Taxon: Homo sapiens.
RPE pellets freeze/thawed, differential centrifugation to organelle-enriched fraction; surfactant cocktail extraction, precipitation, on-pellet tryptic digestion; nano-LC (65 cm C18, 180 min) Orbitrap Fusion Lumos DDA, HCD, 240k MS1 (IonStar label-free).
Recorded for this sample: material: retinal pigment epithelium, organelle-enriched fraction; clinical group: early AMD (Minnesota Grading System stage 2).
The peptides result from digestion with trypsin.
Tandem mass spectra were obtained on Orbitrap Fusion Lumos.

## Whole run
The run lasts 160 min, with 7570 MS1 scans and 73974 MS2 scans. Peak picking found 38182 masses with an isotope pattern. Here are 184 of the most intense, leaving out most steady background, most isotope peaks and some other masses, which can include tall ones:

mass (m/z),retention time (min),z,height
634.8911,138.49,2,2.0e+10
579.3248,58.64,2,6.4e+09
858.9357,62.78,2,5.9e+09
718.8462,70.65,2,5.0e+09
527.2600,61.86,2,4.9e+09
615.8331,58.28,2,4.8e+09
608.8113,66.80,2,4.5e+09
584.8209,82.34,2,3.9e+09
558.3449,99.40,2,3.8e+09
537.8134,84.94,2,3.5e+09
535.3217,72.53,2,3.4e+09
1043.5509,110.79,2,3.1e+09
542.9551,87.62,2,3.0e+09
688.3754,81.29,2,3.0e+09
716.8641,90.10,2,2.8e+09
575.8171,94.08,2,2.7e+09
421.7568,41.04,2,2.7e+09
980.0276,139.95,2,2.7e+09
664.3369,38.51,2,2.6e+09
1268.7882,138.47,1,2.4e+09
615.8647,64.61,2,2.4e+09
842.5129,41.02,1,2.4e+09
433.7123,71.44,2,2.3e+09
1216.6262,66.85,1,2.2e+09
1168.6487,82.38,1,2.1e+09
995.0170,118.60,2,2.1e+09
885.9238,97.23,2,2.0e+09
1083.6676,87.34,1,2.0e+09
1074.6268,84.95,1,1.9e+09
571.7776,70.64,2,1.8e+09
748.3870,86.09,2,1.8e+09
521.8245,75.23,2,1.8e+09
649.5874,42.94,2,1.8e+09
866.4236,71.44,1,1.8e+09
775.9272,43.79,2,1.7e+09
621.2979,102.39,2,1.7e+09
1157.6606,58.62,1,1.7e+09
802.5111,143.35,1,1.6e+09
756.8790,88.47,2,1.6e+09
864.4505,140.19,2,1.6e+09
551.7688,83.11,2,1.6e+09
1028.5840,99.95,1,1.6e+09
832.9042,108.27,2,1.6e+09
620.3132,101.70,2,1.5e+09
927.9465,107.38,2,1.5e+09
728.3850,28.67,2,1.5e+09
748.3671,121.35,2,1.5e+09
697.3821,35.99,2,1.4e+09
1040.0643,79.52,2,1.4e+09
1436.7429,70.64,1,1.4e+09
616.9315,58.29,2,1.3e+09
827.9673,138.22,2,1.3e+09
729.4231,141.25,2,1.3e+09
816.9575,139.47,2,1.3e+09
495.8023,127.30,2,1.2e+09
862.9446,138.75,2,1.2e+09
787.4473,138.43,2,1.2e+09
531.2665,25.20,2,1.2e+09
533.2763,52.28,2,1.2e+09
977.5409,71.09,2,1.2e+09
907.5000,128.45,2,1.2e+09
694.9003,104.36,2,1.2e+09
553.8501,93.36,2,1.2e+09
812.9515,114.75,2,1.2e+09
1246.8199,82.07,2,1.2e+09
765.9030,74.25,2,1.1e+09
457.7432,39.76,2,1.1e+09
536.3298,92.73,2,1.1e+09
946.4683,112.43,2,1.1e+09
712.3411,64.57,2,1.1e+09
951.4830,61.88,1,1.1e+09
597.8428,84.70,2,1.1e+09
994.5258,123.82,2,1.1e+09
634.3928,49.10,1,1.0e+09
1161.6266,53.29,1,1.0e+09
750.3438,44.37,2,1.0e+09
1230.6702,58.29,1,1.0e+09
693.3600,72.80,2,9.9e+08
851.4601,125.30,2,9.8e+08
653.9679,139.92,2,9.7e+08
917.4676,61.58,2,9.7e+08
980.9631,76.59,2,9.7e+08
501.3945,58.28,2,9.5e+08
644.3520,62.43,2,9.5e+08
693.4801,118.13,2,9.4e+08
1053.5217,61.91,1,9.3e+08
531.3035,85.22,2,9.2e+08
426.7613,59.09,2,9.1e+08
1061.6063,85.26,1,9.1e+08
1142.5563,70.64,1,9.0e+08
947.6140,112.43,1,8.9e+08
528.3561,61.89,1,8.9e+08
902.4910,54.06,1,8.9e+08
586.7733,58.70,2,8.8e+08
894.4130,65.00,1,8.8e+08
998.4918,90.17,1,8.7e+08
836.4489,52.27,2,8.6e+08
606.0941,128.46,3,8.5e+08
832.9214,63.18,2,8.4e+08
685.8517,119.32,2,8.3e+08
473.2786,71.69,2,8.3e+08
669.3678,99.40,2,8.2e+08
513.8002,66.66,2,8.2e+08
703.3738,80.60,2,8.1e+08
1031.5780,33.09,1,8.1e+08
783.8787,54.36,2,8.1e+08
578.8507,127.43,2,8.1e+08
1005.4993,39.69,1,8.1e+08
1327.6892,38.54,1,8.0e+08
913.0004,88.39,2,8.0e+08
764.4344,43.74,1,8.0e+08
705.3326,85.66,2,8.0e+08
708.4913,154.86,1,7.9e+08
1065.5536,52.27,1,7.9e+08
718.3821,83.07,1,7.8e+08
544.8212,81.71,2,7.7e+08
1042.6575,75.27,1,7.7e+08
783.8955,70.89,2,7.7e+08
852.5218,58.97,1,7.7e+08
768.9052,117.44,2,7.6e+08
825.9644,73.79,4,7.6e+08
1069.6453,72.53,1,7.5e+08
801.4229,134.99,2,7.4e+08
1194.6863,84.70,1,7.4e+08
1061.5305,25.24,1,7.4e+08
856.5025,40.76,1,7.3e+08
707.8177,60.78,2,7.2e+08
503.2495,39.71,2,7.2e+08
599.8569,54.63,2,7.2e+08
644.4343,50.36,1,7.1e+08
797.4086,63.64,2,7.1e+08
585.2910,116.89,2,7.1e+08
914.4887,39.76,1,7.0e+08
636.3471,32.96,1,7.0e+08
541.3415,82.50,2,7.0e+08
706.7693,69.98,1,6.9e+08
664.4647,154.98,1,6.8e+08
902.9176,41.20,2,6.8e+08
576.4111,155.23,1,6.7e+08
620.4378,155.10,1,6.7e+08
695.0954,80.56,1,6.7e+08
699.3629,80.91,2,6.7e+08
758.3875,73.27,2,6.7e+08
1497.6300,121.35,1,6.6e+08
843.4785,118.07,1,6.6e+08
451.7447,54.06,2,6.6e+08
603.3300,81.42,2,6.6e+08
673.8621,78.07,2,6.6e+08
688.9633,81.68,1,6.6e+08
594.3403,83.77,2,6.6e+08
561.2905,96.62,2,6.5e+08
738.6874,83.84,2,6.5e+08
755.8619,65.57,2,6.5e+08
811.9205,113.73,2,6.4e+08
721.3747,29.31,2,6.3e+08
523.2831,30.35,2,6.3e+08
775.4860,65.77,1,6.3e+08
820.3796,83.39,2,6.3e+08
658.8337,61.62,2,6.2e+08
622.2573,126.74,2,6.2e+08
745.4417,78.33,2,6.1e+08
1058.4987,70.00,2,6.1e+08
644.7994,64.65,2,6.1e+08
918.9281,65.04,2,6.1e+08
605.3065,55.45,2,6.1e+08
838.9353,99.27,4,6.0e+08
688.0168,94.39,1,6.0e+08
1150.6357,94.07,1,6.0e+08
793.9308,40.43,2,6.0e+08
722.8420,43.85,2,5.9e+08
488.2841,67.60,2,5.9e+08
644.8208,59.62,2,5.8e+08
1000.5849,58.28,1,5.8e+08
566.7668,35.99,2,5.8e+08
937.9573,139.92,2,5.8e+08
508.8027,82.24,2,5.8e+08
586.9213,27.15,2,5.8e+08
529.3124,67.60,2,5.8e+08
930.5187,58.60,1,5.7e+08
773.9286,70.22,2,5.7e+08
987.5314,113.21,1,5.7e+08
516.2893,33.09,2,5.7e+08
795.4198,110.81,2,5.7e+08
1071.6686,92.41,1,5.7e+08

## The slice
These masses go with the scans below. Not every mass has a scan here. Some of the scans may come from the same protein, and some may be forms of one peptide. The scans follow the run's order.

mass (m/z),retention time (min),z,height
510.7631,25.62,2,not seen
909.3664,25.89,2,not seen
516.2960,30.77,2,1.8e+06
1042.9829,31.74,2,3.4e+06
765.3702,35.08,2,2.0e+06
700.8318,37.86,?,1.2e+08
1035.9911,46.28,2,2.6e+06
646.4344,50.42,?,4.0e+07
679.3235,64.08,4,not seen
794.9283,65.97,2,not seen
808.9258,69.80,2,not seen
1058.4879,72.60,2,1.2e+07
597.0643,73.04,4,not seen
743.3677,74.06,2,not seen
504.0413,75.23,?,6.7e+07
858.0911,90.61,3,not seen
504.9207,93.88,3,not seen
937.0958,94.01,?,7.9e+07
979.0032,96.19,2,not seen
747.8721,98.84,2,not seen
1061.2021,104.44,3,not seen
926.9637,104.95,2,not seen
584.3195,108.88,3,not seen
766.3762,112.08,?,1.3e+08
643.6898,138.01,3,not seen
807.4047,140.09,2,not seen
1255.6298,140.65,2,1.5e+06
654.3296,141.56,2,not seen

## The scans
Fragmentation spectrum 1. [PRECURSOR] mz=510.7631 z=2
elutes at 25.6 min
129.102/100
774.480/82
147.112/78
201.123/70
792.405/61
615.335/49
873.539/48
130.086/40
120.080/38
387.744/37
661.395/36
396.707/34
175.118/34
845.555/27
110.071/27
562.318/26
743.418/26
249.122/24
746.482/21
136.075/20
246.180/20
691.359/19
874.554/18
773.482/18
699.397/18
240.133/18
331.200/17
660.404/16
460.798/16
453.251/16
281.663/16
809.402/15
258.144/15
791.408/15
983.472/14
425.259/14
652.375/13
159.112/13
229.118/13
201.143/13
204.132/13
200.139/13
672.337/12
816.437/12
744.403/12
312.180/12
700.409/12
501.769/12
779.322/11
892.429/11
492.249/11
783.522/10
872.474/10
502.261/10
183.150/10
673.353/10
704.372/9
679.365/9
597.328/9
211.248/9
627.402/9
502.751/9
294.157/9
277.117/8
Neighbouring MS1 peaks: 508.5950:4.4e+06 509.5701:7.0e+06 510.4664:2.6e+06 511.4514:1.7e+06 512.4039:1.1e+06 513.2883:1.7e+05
Marked peaks: {"y1": 175.118, "y2": 312.180, "y3": 425.259, "y4": 562.318, "y4 2+": 281.663, "y5": 691.359, "y6": 792.405, "y6 2+": 396.707, "y7 2+": 453.251, "b2": 229.118, "y5-H2O": 673.353, "a2": 201.123, "immonium H": 110.071}
Suggested sequence: DLTEHLHR (99%)
Source protein: Lysosomal cobalamin transporter ABCD4 (ABCD4, O14678)

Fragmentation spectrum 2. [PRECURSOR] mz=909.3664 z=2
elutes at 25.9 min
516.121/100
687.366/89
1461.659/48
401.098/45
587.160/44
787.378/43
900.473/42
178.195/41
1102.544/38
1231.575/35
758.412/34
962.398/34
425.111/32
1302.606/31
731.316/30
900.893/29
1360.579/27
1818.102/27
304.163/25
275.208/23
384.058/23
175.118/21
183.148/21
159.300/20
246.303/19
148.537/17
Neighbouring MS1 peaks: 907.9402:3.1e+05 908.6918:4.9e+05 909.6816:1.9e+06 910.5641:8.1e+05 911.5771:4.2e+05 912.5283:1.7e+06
Marked peaks: {"y2": 275.208, "y6": 687.366, "y7": 758.412, "y10": 1102.544, "y11": 1231.575, "y12": 1302.606, "b3": 401.098, "b4": 516.121, "b5": 587.160}
Suggested sequence: C(pyrocam)PC(cam)DAETDQAPEGEKK (40%)
Source protein: Palmitoyltransferase ZDHHC6 (ZDHHC6, Q9H6R6), if the peptide is right

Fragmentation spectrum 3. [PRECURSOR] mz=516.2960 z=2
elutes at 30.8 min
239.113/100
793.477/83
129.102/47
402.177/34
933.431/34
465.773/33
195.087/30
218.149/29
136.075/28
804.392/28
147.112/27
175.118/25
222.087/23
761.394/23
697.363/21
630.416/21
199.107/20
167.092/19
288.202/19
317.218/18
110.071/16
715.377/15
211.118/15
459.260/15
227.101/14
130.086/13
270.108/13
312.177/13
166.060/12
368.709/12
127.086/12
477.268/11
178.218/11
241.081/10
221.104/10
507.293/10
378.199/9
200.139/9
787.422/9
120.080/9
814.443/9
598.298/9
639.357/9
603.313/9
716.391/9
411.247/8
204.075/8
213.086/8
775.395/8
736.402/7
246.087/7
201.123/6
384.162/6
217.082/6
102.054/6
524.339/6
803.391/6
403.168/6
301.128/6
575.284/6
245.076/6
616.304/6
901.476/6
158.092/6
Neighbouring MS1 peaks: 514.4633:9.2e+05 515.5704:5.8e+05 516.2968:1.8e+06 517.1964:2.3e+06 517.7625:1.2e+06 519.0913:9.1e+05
Marked peaks: {"y1": 147.112, "y2": 218.149, "y3": 317.218, "y6": 630.416, "y7": 793.477, "y8 2+": 465.773, "b2": 239.113, "b3": 402.177, "b5": 616.304, "b6": 715.377, "b7": 814.443, "y1-H2O": 129.102, "y1-NH3": 130.086, "y2-H2O": 200.139, "y2-NH3": 201.123, "b2-H2O": 221.104, "b3-H2O": 384.162, "b5-H2O": 598.298, "b6-H2O": 697.363, "a2": 211.118, "prec-H2O 2+": 507.293, "internal HY": 301.128, "internal YIT": 378.199, "internal YITV": 477.268, "immonium H": 110.071, "immonium Y": 136.075}
Suggested sequence: THYITVVAK (99%)
Source protein: Cadherin-related family member 1 (CDHR1, Q96JP9)

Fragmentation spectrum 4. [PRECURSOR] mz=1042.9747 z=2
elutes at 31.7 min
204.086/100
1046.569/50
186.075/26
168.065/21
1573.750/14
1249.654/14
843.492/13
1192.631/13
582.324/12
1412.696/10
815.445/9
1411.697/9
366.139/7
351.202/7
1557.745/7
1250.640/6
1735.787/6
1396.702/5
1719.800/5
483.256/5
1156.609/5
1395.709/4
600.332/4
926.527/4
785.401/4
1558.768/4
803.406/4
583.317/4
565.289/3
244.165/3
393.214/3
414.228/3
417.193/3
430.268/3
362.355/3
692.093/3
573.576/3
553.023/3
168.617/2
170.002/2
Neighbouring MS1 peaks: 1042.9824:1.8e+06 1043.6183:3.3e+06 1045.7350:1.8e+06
Marked peaks: {"y2": 244.165, "y4": 430.268, "b4": 414.228, "b6": 600.332, "b5-H2O": 483.256, "b6-H2O": 582.324, "b6-NH3": 583.317, "ox HexNAc-2H2O": 168.065, "ox HexNAc-H2O": 186.075, "ox HexNAc": 204.086, "ox HexHexNAc": 366.139, "Y0": 843.492, "Y1": 1046.569, "Y1+Fuc": 1192.631, "Y2": 1249.654, "Y2+Fuc": 1395.709, "Y3": 1411.697, "Y4": 1573.750, "Y5": 1735.787, "Y2+Fuc isotope": 1396.702, "Y3 isotope": 1412.696}
Suggested sequence: TVN(HexNAc3Hex3Fuc1)VSVPK (90%)
Source protein: Lipid scramblase CLPTM1L (CLPTM1L, Q96KA5)

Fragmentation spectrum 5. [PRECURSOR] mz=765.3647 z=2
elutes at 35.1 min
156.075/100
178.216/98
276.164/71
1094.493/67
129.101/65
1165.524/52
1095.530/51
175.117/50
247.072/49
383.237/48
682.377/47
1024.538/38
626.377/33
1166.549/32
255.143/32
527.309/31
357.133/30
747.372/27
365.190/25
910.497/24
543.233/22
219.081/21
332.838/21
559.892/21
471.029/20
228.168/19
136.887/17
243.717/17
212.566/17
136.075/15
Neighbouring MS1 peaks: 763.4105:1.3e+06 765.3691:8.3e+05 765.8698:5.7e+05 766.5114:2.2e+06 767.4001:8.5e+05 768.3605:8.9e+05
Marked peaks: {"y1": 156.075, "y2": 255.143, "y3": 383.237, "y6": 682.377, "y8": 910.497, "y9": 1024.538, "b2": 247.072, "a2": 219.081}
Suggested sequence: MDSTANEVEAVKVH (99%)
Source protein: Protein disulfide-isomerase (P4HB, P07237)

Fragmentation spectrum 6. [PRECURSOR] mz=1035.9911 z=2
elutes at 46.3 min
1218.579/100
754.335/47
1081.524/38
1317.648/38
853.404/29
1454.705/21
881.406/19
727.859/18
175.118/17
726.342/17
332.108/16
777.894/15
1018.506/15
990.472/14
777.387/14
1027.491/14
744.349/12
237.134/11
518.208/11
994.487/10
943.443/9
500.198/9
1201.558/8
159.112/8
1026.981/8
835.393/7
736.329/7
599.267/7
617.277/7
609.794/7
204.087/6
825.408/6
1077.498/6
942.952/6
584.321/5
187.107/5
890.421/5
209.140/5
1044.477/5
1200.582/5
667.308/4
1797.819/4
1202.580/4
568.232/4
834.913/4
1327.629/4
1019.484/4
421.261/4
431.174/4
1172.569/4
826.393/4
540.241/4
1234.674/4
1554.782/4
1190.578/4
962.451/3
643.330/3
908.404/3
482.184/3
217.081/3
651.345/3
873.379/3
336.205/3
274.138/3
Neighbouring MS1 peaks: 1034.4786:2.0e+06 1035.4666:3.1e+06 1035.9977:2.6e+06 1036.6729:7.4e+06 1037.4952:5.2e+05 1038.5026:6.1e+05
Marked peaks: {"y1": 175.118, "y3": 421.261, "y4": 584.321, "y5": 744.349, "y6": 881.406, "y7": 994.487, "y8": 1081.524, "y9": 1218.579, "y9 2+": 609.794, "y10": 1317.648, "y11": 1454.705, "y11 2+": 727.859, "y12 2+": 777.387, "y13 2+": 834.913, "y15 2+": 942.952, "b2": 187.107, "b3": 274.138, "b5": 518.208, "b6": 617.277, "b7": 754.335, "b8": 853.404, "b9": 990.472, "b10": 1077.498, "b11": 1190.578, "b12": 1327.629, "b15": 1797.819, "y9-H2O": 1200.582, "y9-NH3": 1201.558, "y13-NH3 2+": 826.393, "y14-H2O 2+": 890.421, "b5-H2O": 500.198, "b6-H2O": 599.267, "b7-H2O": 736.329, "b8-H2O": 835.393, "b11-H2O": 1172.569, "a2": 159.112, "a7": 726.342, "a8": 825.408, "prec-H2O 2+": 1026.981, "prec-NH3 2+": 1027.491, "internal VH-CO": 209.140, "internal SE": 217.081, "internal VH": 237.134, "internal SED": 332.108, "internal VHV": 336.205, "internal VSED": 431.174, "y12 2+ isotope": 777.894}
Suggested sequence: SVSEDVHVHSLHC(cam)YFVR (99%)
Source protein: Acyl-coenzyme A thioesterase 8 (ACOT8, O14734)

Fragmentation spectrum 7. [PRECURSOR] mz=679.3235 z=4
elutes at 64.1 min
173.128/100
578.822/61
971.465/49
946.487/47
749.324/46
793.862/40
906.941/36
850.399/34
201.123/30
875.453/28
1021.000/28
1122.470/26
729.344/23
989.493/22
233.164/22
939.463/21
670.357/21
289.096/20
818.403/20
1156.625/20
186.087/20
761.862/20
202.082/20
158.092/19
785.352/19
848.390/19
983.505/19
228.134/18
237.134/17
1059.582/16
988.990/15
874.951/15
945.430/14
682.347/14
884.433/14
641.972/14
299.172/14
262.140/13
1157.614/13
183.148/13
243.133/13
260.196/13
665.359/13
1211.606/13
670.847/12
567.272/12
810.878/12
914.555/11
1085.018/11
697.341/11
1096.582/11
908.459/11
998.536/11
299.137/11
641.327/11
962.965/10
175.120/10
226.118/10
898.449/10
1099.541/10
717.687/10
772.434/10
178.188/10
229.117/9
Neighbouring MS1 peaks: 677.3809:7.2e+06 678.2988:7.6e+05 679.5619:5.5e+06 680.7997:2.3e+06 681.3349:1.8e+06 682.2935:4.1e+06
Marked peaks: {"y1": 175.120, "y12 2+": 729.344, "y13 2+": 793.862, "y14 2+": 850.399, "y14 3+": 567.272, "y15 2+": 906.941, "y16 2+": 971.465, "y17 2+": 1021.000, "y18 2+": 1085.018, "b2": 201.123, "y1-NH3": 158.092, "y12-CH4SO 2+": 697.341, "y13-CH4SO 2+": 761.862, "y13-NH3 2+": 785.352, "y14-CH4SO 2+": 818.403, "y15-CH4SO 2+": 874.951, "y16-CH4SO 2+": 939.463, "y16-NH3 2+": 962.965, "a2": 173.128, "internal IAN": 299.172, "y15-CH4SO 2+ isotope": 875.453}
Suggested sequence: SIANC(cam)QVELLENC(cam)GHSVVM(ox)ERPR (90%)
Source protein: Monoacylglycerol lipase ABHD6 (ABHD6, Q9BV23)

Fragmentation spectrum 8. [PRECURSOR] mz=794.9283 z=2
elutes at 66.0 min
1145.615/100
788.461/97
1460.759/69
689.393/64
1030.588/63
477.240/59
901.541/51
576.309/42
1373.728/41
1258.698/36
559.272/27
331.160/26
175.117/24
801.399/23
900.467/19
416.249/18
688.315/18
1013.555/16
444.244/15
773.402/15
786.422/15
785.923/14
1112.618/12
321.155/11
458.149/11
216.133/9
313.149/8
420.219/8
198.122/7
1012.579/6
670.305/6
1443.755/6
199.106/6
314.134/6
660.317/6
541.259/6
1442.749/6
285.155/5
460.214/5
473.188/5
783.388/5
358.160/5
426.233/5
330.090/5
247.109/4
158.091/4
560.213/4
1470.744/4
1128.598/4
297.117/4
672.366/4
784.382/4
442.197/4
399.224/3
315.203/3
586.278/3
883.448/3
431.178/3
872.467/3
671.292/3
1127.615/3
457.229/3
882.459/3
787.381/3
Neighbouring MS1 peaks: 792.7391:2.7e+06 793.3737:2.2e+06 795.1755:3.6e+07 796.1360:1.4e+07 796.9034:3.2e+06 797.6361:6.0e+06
Marked peaks: {"y1": 175.117, "y4": 420.219, "y5": 477.240, "y6": 576.309, "y7": 689.393, "y8": 788.461, "y9": 901.541, "y10": 1030.588, "y11": 1145.615, "y12": 1258.698, "y13": 1373.728, "y14": 1460.759, "b2": 216.133, "b3": 331.160, "b4": 444.244, "b5": 559.272, "b6": 688.315, "b7": 801.399, "b8": 900.467, "b9": 1013.555, "b10": 1112.618, "y1-NH3": 158.091, "y5-NH3": 460.214, "y7-NH3": 672.366, "y10-H2O": 1012.579, "y11-H2O": 1127.615, "y11-NH3": 1128.598, "y14-H2O": 1442.749, "b2-H2O": 198.122, "b2-NH3": 199.106, "b3-H2O": 313.149, "b3-NH3": 314.134, "b4-H2O": 426.233, "b5-H2O": 541.259, "b6-H2O": 670.305, "b6-NH3": 671.292, "b7-H2O": 783.388, "b8-H2O": 882.459, "b8-NH3": 883.448, "a4": 416.249, "a6": 660.317, "a7": 773.402, "a8": 872.467, "prec-H2O 2+": 785.923, "prec-NH3 2+": 786.422, "internal IDE": 358.160, "internal SDID": 431.178, "internal DEIV": 457.229, "internal DIDE": 473.188, "y14-H2O isotope": 1443.755}
Suggested sequence: KSDIDEIVLVGGSTR (99%)
Source protein: Endoplasmic reticulum chaperone BiP (HSPA5, P11021)

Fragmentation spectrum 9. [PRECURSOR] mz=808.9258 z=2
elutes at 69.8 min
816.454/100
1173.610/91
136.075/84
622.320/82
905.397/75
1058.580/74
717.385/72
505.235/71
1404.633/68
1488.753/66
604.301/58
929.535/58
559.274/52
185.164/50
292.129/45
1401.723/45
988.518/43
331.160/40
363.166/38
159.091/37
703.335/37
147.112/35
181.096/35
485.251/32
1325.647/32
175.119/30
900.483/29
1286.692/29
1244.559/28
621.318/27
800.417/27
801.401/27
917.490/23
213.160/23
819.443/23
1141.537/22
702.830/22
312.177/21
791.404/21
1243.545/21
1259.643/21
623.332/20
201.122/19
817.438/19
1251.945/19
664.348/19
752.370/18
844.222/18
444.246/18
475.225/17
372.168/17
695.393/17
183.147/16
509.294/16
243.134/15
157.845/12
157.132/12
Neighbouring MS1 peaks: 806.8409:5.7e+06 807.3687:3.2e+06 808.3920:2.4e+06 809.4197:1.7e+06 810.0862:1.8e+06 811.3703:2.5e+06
Relative to scan 8, this peptide measures about 27.99 Da heavier. Recurring here: scan 8's b3, b4, b5, b7 and y1. Shifted by that mass: that scan's y5 to 505.235, y6 to 604.301, y7 to 717.385, y8 to 816.454, y9 to 929.535.
Marked peaks: {"y1": 175.119, "y5": 505.235, "y6": 604.301, "y7": 717.385, "y8": 816.454, "y9": 929.535, "y10": 1058.580, "y11": 1173.610, "y12": 1286.692, "y13": 1401.723, "y14": 1488.753, "b3": 331.160, "b4": 444.246, "b5": 559.274, "b7": 801.401, "prec-NH3 2+": 800.417, "internal IV-CO": 185.164, "internal IV": 213.160, "internal EI": 243.134}
Suggested sequence: KSDIDEIVLVGGS(fo)TR (55%) or KSDIDEIVLVGGST(fo)R (30%)
Source protein: Endoplasmic reticulum chaperone BiP (HSPA5, P11021)

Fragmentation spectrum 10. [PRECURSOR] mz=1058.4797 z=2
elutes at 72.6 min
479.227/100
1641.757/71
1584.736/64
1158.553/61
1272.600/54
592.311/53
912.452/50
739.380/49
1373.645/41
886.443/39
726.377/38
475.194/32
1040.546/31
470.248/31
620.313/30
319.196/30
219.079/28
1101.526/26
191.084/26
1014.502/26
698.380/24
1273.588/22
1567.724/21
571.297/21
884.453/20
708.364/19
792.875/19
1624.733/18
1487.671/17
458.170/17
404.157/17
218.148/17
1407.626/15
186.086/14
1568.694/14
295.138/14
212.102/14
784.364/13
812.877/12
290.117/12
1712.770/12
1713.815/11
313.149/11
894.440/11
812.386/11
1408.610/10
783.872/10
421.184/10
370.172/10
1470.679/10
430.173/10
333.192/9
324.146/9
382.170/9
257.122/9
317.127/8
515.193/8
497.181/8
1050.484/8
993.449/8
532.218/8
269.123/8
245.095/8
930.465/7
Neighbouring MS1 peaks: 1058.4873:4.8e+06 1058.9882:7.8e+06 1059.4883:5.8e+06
Marked peaks: {"y2": 218.148, "y3": 319.196, "y4": 479.227, "y5": 592.311, "y6": 739.380, "y7": 886.443, "y8": 1014.502, "y9": 1101.526, "y10": 1158.553, "y11": 1272.600, "y12": 1373.645, "y13": 1487.671, "y14": 1584.736, "y14 2+": 792.875, "y15": 1641.757, "b2": 219.079, "b3": 290.117, "b4": 404.157, "b5": 475.194, "b6": 532.218, "y13-NH3": 1470.679, "y14-NH3": 1567.724, "y14-H2O 2+": 783.872, "y14-NH3 2+": 784.364, "y15-NH3": 1624.733, "y15-H2O 2+": 812.386, "y15-NH3 2+": 812.877, "b5-NH3": 458.170, "b6-NH3": 515.193, "a2": 191.084, "internal AN": 186.086, "internal PN": 212.102, "internal ANA": 257.122, "internal GPN": 269.123, "internal PNT-H2O": 295.138, "internal PNT": 313.149, "internal MAN": 317.127, "internal GPNT": 370.172}
Suggested sequence: SMANAGPNTNGSQFFIC(cam)TAK (99%)
Source protein: Peptidyl-prolyl cis-trans isomerase A (PPIA, P62937) (or a close relative)

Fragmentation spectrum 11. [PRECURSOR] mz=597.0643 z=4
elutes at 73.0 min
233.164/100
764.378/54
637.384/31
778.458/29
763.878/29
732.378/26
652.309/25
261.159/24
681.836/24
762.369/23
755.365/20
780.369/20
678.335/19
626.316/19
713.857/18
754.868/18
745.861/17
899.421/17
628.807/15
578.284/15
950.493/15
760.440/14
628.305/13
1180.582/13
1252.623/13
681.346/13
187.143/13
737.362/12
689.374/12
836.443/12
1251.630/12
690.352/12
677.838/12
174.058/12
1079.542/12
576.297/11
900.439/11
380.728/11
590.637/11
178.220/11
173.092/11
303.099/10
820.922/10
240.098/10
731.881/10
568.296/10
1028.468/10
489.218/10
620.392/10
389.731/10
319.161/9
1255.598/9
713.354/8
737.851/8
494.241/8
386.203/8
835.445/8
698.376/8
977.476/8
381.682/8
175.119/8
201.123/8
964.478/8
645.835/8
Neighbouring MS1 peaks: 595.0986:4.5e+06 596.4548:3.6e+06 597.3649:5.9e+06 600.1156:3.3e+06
Marked peaks: {"y3": 319.161, "y5": 576.297, "y6": 689.374, "y7": 836.443, "y8": 950.493, "y9": 1079.542, "y10": 1180.582, "y11": 1251.630, "y11 2+": 626.316, "y12 2+": 690.352, "y13 2+": 754.868, "b6": 620.392, "b8": 778.458, "b8 2+": 389.731, "y12-H2O 2+": 681.346, "y12-NH3 2+": 681.836, "y13-H2O 2+": 745.861, "b8-H2O": 760.440, "b8-H2O 2+": 380.728, "y13 2+ isotope": 755.365, "y11 isotope": 1252.623}
Suggested sequence: KAHVLAASVEQATENFLEKGDK (99%)
Source protein: Catenin alpha-1 (CTNNA1, P35221)

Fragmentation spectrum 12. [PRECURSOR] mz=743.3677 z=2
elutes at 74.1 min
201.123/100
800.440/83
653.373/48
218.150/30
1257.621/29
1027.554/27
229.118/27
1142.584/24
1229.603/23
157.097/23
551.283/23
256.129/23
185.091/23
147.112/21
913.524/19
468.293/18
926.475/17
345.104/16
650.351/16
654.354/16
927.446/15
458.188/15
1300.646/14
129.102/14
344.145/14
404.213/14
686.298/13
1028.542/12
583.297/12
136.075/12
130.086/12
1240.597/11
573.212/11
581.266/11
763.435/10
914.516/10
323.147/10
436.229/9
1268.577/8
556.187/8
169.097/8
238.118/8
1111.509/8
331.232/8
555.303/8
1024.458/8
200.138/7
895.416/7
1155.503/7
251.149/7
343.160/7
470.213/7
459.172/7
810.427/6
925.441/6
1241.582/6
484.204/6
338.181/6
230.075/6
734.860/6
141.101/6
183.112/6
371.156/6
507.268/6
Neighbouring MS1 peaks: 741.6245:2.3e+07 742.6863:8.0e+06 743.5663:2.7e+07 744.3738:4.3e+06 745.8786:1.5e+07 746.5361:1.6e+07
Marked peaks: {"y1": 147.112, "y2": 218.150, "y3": 331.232, "y4": 468.293, "y6": 653.373, "y7": 800.440, "y8": 913.524, "y10": 1142.584, "y11": 1257.621, "b2": 229.118, "b3": 344.145, "b4": 459.172, "b5": 573.212, "b6": 686.298, "b10": 1155.503, "b11": 1268.577, "y1-H2O": 129.102, "y1-NH3": 130.086, "y2-H2O": 200.138, "y11-NH3": 1240.597, "b5-NH3": 556.187, "a2": 201.123, "prec-NH3 2+": 734.860, "internal DN": 230.075, "internal HL": 251.149, "internal GQH": 323.147, "internal DDN": 345.104, "internal GQHL": 436.229, "internal FGQH": 470.213}
Suggested sequence: DLDDNLFGQHLAK (99%)
Source protein: Torsin-1A (TOR1A, O14656)
Further peaks fit a co-eluting peptide: SPASDTYIVFGEAK [z=2] - b2 185.091, b3 256.129, b4 343.160, y4 404.213, b5 458.188, y5 551.283, y6 650.351, y7 763.435, y11 1229.603, y12 1300.646

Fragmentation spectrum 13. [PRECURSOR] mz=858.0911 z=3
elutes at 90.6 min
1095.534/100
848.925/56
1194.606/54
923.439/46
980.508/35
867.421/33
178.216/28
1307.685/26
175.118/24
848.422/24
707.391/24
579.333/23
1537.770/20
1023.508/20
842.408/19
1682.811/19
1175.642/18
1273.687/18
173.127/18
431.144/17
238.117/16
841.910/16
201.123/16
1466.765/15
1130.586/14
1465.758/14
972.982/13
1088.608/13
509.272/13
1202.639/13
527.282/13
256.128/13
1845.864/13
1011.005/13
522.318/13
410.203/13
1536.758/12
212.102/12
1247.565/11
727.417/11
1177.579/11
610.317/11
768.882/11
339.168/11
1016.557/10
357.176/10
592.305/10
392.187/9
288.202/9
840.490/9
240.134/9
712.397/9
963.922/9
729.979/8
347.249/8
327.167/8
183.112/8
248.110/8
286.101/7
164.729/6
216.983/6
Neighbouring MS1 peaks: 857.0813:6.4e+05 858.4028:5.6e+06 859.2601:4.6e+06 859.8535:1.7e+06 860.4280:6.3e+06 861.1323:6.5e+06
Marked peaks: {"y1": 175.118, "y2": 288.202, "y4": 522.318, "y5": 579.333, "y6": 707.391, "y7": 867.421, "y8": 980.508, "y9": 1095.534, "y10": 1194.606, "y11": 1307.685, "y13": 1465.758, "y15": 1682.811, "y15 2+": 841.910, "y16": 1845.864, "y16 2+": 923.439, "y17 2+": 972.982, "y18 2+": 1023.508, "b2": 201.123, "b6": 527.282, "y10-NH3": 1177.579, "b2-H2O": 183.112, "b3-H2O": 240.134, "b6-H2O": 509.272, "b7-H2O": 610.317, "b13-H2O": 1247.565, "a2": 173.127, "internal TGP-H2O": 238.117, "internal TGP": 256.128, "internal GPTA": 327.167, "internal TGPT": 357.176, "y15 2+ isotope": 842.408, "y13 isotope": 1466.765}
Suggested sequence: VTGPTATVYGC(cam)GTLVDLC(cam)QGPHLR (99%)
Source protein: Threonine--tRNA ligase, mitochondrial (TARS2, Q9BW92)

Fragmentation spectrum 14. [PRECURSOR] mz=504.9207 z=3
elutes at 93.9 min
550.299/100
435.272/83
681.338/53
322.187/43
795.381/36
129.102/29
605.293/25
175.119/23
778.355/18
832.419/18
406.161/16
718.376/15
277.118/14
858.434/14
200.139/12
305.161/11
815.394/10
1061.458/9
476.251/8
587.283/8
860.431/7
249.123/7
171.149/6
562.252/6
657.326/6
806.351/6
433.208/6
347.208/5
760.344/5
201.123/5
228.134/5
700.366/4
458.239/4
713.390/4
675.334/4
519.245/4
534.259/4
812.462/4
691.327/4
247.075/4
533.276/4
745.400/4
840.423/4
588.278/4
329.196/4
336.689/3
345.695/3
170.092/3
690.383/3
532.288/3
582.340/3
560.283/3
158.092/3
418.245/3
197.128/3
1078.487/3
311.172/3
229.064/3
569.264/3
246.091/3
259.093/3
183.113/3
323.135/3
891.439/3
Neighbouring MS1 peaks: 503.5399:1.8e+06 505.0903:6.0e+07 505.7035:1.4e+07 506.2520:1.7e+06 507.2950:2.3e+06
Marked peaks: {"y1": 175.119, "y2": 322.187, "y3": 435.272, "y4": 550.299, "y5": 681.338, "y6": 795.381, "b2": 200.139, "b3": 347.208, "b4": 476.251, "b5": 605.293, "b6": 718.376, "b7": 832.419, "b9": 1078.487, "y1-NH3": 158.092, "y2-NH3": 305.161, "y3-NH3": 418.245, "y4-H2O": 532.288, "y4-NH3": 533.276, "y6-NH3": 778.355, "y7-NH3": 891.439, "b2-NH3": 183.113, "b3-H2O": 329.196, "b4-H2O": 458.239, "b5-H2O": 587.283, "b6-H2O": 700.366, "b7-NH3": 815.394, "b9-NH3": 1061.458, "a6": 690.383, "internal LN": 228.134, "internal NM": 246.091, "internal MD": 247.075, "internal FE-CO": 249.123, "internal EE": 259.093, "internal FE": 277.118, "internal FEE": 406.161, "internal FEEL": 519.245, "internal KFEE": 534.259}
Suggested sequence: AKFEELNMDLFR (98%)
Source protein: Endoplasmic reticulum chaperone BiP (HSPA5, P11021)

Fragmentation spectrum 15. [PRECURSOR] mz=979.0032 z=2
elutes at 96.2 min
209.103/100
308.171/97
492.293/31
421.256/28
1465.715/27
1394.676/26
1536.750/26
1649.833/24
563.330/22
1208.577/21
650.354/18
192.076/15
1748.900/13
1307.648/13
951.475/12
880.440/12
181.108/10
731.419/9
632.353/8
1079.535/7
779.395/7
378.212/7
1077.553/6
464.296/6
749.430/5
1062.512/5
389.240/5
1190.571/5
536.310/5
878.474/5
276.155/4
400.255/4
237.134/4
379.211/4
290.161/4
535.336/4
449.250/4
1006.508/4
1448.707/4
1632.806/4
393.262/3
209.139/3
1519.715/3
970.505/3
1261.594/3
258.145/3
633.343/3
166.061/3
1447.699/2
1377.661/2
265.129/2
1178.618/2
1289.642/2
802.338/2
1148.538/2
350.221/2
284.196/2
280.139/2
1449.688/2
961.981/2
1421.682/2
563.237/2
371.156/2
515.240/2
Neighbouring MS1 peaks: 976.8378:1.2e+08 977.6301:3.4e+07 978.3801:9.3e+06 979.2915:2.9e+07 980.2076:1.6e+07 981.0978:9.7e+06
Marked peaks: {"y2": 276.155, "y3": 389.240, "y4": 536.310, "y6": 779.395, "y7": 880.440, "y8": 951.475, "y9": 1079.535, "y10": 1208.577, "y12": 1394.676, "y13": 1465.715, "y14": 1536.750, "y15": 1649.833, "y16": 1748.900, "b2": 209.103, "b3": 308.171, "b4": 421.256, "b5": 492.293, "b6": 563.330, "b7": 650.354, "b8": 749.430, "b9": 878.474, "b12": 1178.618, "b13": 1307.648, "y2-H2O": 258.145, "y9-NH3": 1062.512, "y10-H2O": 1190.571, "y12-NH3": 1377.661, "y13-H2O": 1447.699, "y14-NH3": 1519.715, "y15-NH3": 1632.806, "b3-H2O": 290.161, "b7-H2O": 632.353, "b8-H2O": 731.419, "b13-H2O": 1289.642, "a2": 181.108, "a4": 393.262, "a5": 464.296, "a6": 535.336, "internal HV-CO": 209.139, "internal HV": 237.134, "internal VLA": 284.196, "y13-H2O isotope": 1448.707}
Suggested sequence: AHVLAASVEQATENFLEK (99%)
Source protein: Catenin alpha-1 (CTNNA1, P35221)

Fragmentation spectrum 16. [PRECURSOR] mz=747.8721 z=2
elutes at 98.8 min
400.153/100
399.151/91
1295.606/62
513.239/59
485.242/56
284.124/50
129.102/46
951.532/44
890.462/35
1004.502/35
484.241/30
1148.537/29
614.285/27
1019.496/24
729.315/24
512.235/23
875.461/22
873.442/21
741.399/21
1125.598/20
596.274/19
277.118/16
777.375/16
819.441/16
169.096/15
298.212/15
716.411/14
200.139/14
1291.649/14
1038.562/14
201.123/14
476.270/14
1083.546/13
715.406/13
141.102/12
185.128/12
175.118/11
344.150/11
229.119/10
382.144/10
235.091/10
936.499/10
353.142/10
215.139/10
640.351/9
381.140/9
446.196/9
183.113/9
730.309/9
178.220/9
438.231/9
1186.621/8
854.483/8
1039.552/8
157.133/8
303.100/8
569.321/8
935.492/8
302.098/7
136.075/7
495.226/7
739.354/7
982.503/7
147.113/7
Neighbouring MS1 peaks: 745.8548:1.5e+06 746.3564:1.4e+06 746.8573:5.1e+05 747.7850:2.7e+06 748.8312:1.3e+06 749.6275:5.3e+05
Compared with scan 14, the neutral mass is about 18.01 Da lighter. The peaks in common include scan 14's b2 and y1. Moved by the same mass: scan 14's y6 to 777.375.
Marked peaks: {"y1": 175.118, "y6": 777.375, "y8": 1019.496, "y9": 1148.537, "y10": 1295.606, "b2": 200.139, "b2-NH3": 183.113, "prec-NH3 2+": 739.354}
Suggested sequence: AKFEELNMD(-h2o)LFR (80%)
Source protein: Endoplasmic reticulum chaperone BiP (HSPA5, P11021), if the peptide is right

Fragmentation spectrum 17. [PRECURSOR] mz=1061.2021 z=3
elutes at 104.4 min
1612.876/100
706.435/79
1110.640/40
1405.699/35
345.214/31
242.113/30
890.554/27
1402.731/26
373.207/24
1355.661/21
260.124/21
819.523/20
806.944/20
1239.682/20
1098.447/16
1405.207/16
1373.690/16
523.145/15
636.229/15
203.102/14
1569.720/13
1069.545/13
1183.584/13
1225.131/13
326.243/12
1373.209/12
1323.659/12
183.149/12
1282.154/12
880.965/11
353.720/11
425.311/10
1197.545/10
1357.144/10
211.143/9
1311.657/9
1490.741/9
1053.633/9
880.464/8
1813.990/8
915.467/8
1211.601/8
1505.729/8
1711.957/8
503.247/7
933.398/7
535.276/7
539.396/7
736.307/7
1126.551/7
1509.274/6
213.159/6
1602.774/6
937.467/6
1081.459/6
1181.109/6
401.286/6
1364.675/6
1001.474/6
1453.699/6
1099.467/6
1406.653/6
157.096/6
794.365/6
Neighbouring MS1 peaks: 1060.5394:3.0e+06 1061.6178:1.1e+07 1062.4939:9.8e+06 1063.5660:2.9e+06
Marked peaks: {"y3": 401.286, "y6": 706.435, "y6 2+": 353.720, "y7": 819.523, "y8": 890.554, "y9": 1053.633, "y10": 1110.640, "y11": 1239.682, "y12": 1402.731, "y14": 1612.876, "y14 2+": 806.944, "y15": 1711.957, "y22 2+": 1181.109, "y24 2+": 1282.154, "y26 2+": 1405.207, "b2": 203.102, "b3": 260.124, "b4": 373.207, "b16": 1569.720, "y6-NH3 2+": 345.214, "y26-CH4SO 2+": 1373.209, "b3-H2O": 242.113, "b15-CH4SO": 1406.653, "b16-CH4SO": 1505.729, "b17-CH4SO": 1602.774, "internal GV": 157.096, "internal PI-CO": 183.149, "internal PI": 211.143, "internal IV": 213.159, "internal PIYE": 503.247, "y26 2+ isotope": 1405.699}
Suggested sequence: TTGIVM(ox)DSGD(-h2o)GVTHTVPIYEGYALPHAILR (45%) or TTGIVM(ox)DSGDGVT(-h2o)HTVPIYEGYALPHAILR (15%) or TTGIVM(ox)DSGDGVTHT(-h2o)VPIYEGYALPHAILR (15%) or TTGIVM(ox)D(-h2o)SGDGVTHTVPIYEGYALPHAILR (10%)
Source protein: Actin, cytoplasmic 1 (ACTB, P60709) (or a close relative)

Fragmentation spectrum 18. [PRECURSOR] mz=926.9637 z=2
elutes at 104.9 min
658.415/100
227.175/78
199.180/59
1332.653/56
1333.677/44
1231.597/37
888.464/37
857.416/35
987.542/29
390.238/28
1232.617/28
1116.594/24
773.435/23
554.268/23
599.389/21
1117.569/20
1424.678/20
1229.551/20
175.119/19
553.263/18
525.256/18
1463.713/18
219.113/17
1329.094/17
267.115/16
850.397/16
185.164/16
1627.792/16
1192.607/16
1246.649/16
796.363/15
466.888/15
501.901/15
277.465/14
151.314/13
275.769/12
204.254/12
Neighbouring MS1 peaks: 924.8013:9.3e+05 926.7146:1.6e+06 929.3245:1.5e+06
Marked peaks: {"y6": 658.415, "y7": 773.435, "y8": 888.464, "y9": 987.542, "y10": 1116.594, "y11": 1231.597, "y12": 1332.653, "y13": 1463.713, "b2": 227.175, "b3": 390.238, "a2": 199.180}
Suggested sequence: ILYMTDEVN(deam)DPSLTIK (99%)
Source protein: Cytochrome c oxidase subunit 2 (MT-CO2, P00403)

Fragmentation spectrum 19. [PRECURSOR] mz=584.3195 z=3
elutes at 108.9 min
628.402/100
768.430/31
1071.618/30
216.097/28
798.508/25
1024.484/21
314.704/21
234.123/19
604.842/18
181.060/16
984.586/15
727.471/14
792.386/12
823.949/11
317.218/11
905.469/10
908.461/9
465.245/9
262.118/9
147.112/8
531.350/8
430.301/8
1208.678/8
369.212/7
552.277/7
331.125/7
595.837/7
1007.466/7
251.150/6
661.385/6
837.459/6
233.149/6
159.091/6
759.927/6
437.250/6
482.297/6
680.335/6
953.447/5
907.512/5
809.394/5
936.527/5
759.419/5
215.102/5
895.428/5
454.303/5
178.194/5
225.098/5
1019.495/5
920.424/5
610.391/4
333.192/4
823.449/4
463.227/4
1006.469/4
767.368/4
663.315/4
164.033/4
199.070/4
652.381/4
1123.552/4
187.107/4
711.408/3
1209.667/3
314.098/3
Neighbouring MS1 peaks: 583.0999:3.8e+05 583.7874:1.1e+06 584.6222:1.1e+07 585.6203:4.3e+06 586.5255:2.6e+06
Marked peaks: {"y1": 147.112, "y3": 317.218, "y4": 430.301, "y5": 531.350, "y6": 628.402, "y6 2+": 314.704, "y7": 727.471, "y8": 798.508, "y9": 984.586, "y10": 1071.618, "y11": 1208.678, "y11 2+": 604.842, "y12 2+": 661.385, "y14 2+": 768.430, "b2": 216.097, "b3": 331.125, "b6": 680.335, "b7": 767.368, "b8": 953.447, "b9": 1024.484, "b10": 1123.552, "y6-H2O": 610.391, "y11-H2O 2+": 595.837, "y12-H2O 2+": 652.381, "y15-H2O 2+": 823.449, "y15-NH3 2+": 823.949, "b2-NH3": 199.070, "b3-NH3": 314.098, "b6-NH3": 663.315, "b9-H2O": 1006.469, "b9-NH3": 1007.466, "internal DV-CO": 187.107, "internal DV": 215.102, "internal HS": 225.098, "internal LH": 251.150, "internal AVPT": 369.212, "internal VLHS": 437.250, "internal DVLH": 465.245, "internal PTLGL": 482.297, "immonium W": 159.091}
Suggested sequence: SQDVLHSWAVPTLGLK (99%)
Source protein: Cytochrome c oxidase subunit 2 (MT-CO2, P00403)

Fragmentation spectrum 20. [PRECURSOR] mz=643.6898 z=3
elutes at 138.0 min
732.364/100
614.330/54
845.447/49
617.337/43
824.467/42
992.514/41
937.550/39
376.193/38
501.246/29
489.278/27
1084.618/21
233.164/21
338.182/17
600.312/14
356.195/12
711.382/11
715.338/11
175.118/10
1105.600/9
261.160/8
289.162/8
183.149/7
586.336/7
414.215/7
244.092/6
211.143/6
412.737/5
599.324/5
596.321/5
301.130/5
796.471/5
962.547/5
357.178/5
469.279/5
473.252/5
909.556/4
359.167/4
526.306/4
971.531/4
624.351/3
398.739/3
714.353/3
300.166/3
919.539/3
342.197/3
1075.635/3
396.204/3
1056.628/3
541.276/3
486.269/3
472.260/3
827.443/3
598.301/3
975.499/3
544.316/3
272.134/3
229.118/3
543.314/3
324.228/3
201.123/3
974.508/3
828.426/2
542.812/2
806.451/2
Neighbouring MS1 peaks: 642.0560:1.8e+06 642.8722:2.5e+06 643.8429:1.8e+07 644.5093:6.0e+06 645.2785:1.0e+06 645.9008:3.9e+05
Marked peaks: {"y1": 175.118, "y2": 289.162, "y3": 376.193, "y4": 489.278, "y5": 617.337, "y6": 732.364, "y7": 845.447, "y8": 992.514, "y9": 1105.600, "b2": 201.123, "b3": 338.182, "b4": 501.246, "b5": 614.330, "b6": 711.382, "b6 2+": 356.195, "b7": 824.467, "b7 2+": 412.737, "b8": 937.550, "b8 2+": 469.279, "b9": 1084.618, "b9 2+": 542.812, "y2-NH3": 272.134, "y3-NH3": 359.167, "y5-H2O": 599.324, "y5-NH3": 600.312, "y5-H2O 2+": 300.166, "y6-H2O": 714.353, "y6-NH3": 715.338, "y7-H2O": 827.443, "y7-NH3": 828.426, "y8-H2O": 974.508, "b5-H2O": 596.321, "b7-H2O": 806.451, "b8-H2O": 919.539, "a4": 473.252, "a5": 586.336, "a7": 796.471, "a8": 909.556, "a9": 1056.628, "internal LP-CO": 183.149, "internal LP": 211.143, "internal ID": 229.118, "internal LF-CO": 233.164, "internal DQ": 244.092, "internal LF": 261.160, "internal HY": 301.130, "internal LPI": 324.228, "internal IDQ": 357.178, "internal HYL": 414.215, "b9 2+ isotope": 543.314}
Suggested sequence: TVHYLPILFIDQLSNR (99%)
Source protein: Lipid scramblase CLPTM1L (CLPTM1L, Q96KA5)

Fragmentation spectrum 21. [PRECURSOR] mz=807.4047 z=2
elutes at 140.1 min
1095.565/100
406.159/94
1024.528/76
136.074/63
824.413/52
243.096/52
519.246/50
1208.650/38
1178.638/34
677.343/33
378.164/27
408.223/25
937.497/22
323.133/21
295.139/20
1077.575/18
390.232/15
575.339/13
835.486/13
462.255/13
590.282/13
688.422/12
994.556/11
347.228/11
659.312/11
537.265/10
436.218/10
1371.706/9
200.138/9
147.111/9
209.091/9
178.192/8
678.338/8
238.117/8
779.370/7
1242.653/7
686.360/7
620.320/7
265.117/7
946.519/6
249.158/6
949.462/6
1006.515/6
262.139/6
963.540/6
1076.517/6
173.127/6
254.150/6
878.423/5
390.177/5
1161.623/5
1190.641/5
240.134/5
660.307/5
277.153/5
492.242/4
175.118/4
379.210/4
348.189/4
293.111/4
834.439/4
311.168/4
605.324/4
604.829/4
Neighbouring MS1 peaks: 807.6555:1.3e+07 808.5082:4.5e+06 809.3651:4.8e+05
Marked peaks: {"y1": 147.111, "y2": 262.139, "y3": 390.232, "y5": 620.320, "y6": 677.343, "y7": 824.413, "y8": 937.497, "y9": 1024.528, "y10": 1095.565, "y11": 1208.650, "y11 2+": 604.829, "y12": 1371.706, "y12 2+": 686.360, "b2": 243.096, "b3": 406.159, "b4": 519.246, "b5": 590.282, "y9-H2O": 1006.515, "y11-H2O": 1190.641, "a3": 378.164, "internal YL-CO": 249.158, "internal EY-CO": 265.117, "internal YL": 277.153, "internal EY": 293.111, "internal YLA": 348.189, "immonium Y": 136.074}
Suggested sequence: (ac)-AEYLASIFGTEKDK (99%)
Source protein: Splicing factor U2AF 35 kDa subunit (U2AF1, Q01081) (or a close relative)

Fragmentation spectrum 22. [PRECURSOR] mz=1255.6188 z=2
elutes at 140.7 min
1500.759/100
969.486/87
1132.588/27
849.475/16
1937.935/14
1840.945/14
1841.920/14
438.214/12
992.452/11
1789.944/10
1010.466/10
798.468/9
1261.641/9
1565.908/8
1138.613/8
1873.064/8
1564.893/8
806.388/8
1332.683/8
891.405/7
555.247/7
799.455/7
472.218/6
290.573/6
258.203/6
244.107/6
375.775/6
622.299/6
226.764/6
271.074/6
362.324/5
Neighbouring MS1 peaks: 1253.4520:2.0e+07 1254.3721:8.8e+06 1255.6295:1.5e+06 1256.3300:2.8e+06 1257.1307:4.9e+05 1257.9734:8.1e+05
Marked peaks: {"y7": 849.475, "y10": 1132.588, "y11": 1261.641, "y12": 1332.683, "y14": 1500.759, "y17": 1840.945, "y18 2+": 969.486, "b2": 244.107, "b4": 472.218, "b9": 1010.466, "b5-H2O": 555.247, "b8-H2O": 806.388, "b9-H2O": 992.452, "internal PPGW": 438.214}
Suggested sequence: WGLDTPPGWPAAEPADTAFLLER (90%)
Source protein: Lysosomal cobalamin transporter ABCD4 (ABCD4, O14678)

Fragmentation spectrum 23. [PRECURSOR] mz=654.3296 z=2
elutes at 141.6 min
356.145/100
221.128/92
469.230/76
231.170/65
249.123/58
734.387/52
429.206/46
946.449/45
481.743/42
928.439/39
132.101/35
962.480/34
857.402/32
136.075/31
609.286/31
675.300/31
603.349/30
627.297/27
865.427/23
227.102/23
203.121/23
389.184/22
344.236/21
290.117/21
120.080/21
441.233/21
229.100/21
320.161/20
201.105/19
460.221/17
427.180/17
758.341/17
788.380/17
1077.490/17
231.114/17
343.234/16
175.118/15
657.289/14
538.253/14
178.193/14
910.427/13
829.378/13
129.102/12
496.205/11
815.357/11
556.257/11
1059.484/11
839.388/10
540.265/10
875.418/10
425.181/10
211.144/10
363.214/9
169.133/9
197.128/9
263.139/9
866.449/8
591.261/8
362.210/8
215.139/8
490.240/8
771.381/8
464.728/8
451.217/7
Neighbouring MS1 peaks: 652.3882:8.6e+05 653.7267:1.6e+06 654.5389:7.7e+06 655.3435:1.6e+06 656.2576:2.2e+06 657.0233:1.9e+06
Marked peaks: {"y1": 132.101, "y2": 231.170, "y3": 362.210, "b2": 249.123, "b3": 320.161, "b6": 675.300, "b7": 788.380, "b8": 875.418, "b9": 946.449, "b10": 1077.490, "b2-H2O": 231.114, "b6-H2O": 657.289, "b8-H2O": 857.402, "b9-H2O": 928.439, "b10-H2O": 1059.484, "a2": 221.128, "internal SAM": 290.117, "internal PEE": 356.145, "internal SAMV": 389.184, "internal APEE": 427.180, "internal PEEI": 469.230, "internal PEEIS": 556.257, "internal PEEISA": 627.297, "immonium F": 120.080}
Suggested sequence: TFAPEEISAMVL (99%)
Source protein: Endoplasmic reticulum chaperone BiP (HSPA5, P11021)

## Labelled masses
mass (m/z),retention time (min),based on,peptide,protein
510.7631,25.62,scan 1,DLTEHLHR,ABCD4
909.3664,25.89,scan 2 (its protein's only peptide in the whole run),C(pyrocam)PC(cam)DAETDQAPEGEKK (only a guess),"ZDHHC6, if the peptide is right (rests on one peptide)"
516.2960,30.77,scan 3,THYITVVAK,CDHR1
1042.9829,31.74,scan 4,TVN(HexNAc3Hex3Fuc1)VSVPK,CLPTM1L
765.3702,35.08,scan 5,MDSTANEVEAVKVH,P4HB
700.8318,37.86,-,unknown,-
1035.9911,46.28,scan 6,SVSEDVHVHSLHC(cam)YFVR,ACOT8
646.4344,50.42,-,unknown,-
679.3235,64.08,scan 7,SIANC(cam)QVELLENC(cam)GHSVVM(ox)ERPR,ABHD6
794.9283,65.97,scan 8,KSDIDEIVLVGGSTR,HSPA5
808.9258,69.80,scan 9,KSDIDEIVLVGGS(fo)TR (site uncertain),HSPA5
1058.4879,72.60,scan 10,SMANAGPNTNGSQFFIC(cam)TAK,PPIA (or a close relative)
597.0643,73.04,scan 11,KAHVLAASVEQATENFLEKGDK,CTNNA1
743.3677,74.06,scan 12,DLDDNLFGQHLAK,TOR1A
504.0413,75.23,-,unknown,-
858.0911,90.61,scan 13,VTGPTATVYGC(cam)GTLVDLC(cam)QGPHLR,TARS2
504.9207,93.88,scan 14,AKFEELNMDLFR,HSPA5
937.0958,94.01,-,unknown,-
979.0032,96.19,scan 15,AHVLAASVEQATENFLEK,CTNNA1
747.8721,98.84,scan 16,AKFEELNMD(-h2o)LFR (uncertain),"HSPA5, if the peptide is right"
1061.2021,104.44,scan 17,TTGIVM(ox)DSGD(-h2o)GVTHTVPIYEGYALPHAILR (site uncertain),ACTB (or a close relative)
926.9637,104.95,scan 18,ILYMTDEVN(deam)DPSLTIK,MT-CO2
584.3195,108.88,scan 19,SQDVLHSWAVPTLGLK,MT-CO2
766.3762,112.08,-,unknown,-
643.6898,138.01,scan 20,TVHYLPILFIDQLSNR,CLPTM1L
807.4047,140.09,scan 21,(ac)-AEYLASIFGTEKDK,U2AF1 (or a close relative)
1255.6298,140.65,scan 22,WGLDTPPGWPAAEPADTAFLLER,ABCD4
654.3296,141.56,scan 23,TFAPEEISAMVL,HSPA5

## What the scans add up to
- Scans 1 and 22: 2 peptides of Lysosomal cobalamin transporter ABCD4 (ABCD4, O14678). These scans cover residues 114-121 and 369-391 of its 606 residues.
- Scans 4 and 20: 2 peptides of Lipid scramblase CLPTM1L (CLPTM1L, Q96KA5). These scans cover residues 89-96 and 206-221 of its 538 residues.
- Scans 8, 9, 14 and 23: 3 peptides of Endoplasmic reticulum chaperone BiP (HSPA5, P11021). These scans cover residues 139-150, 325-336 and 353-367 of its 654 residues. Scan 16 may belong here too.
- Scans 11 and 15: 2 peptides of Catenin alpha-1 (CTNNA1, P35221). These scans cover residues 57-78 of its 906 residues.
- Scans 18 and 19: 2 peptides of Cytochrome c oxidase subunit 2 (MT-CO2, P00403). These scans cover residues 83-98 and 156-171 of its 227 residues.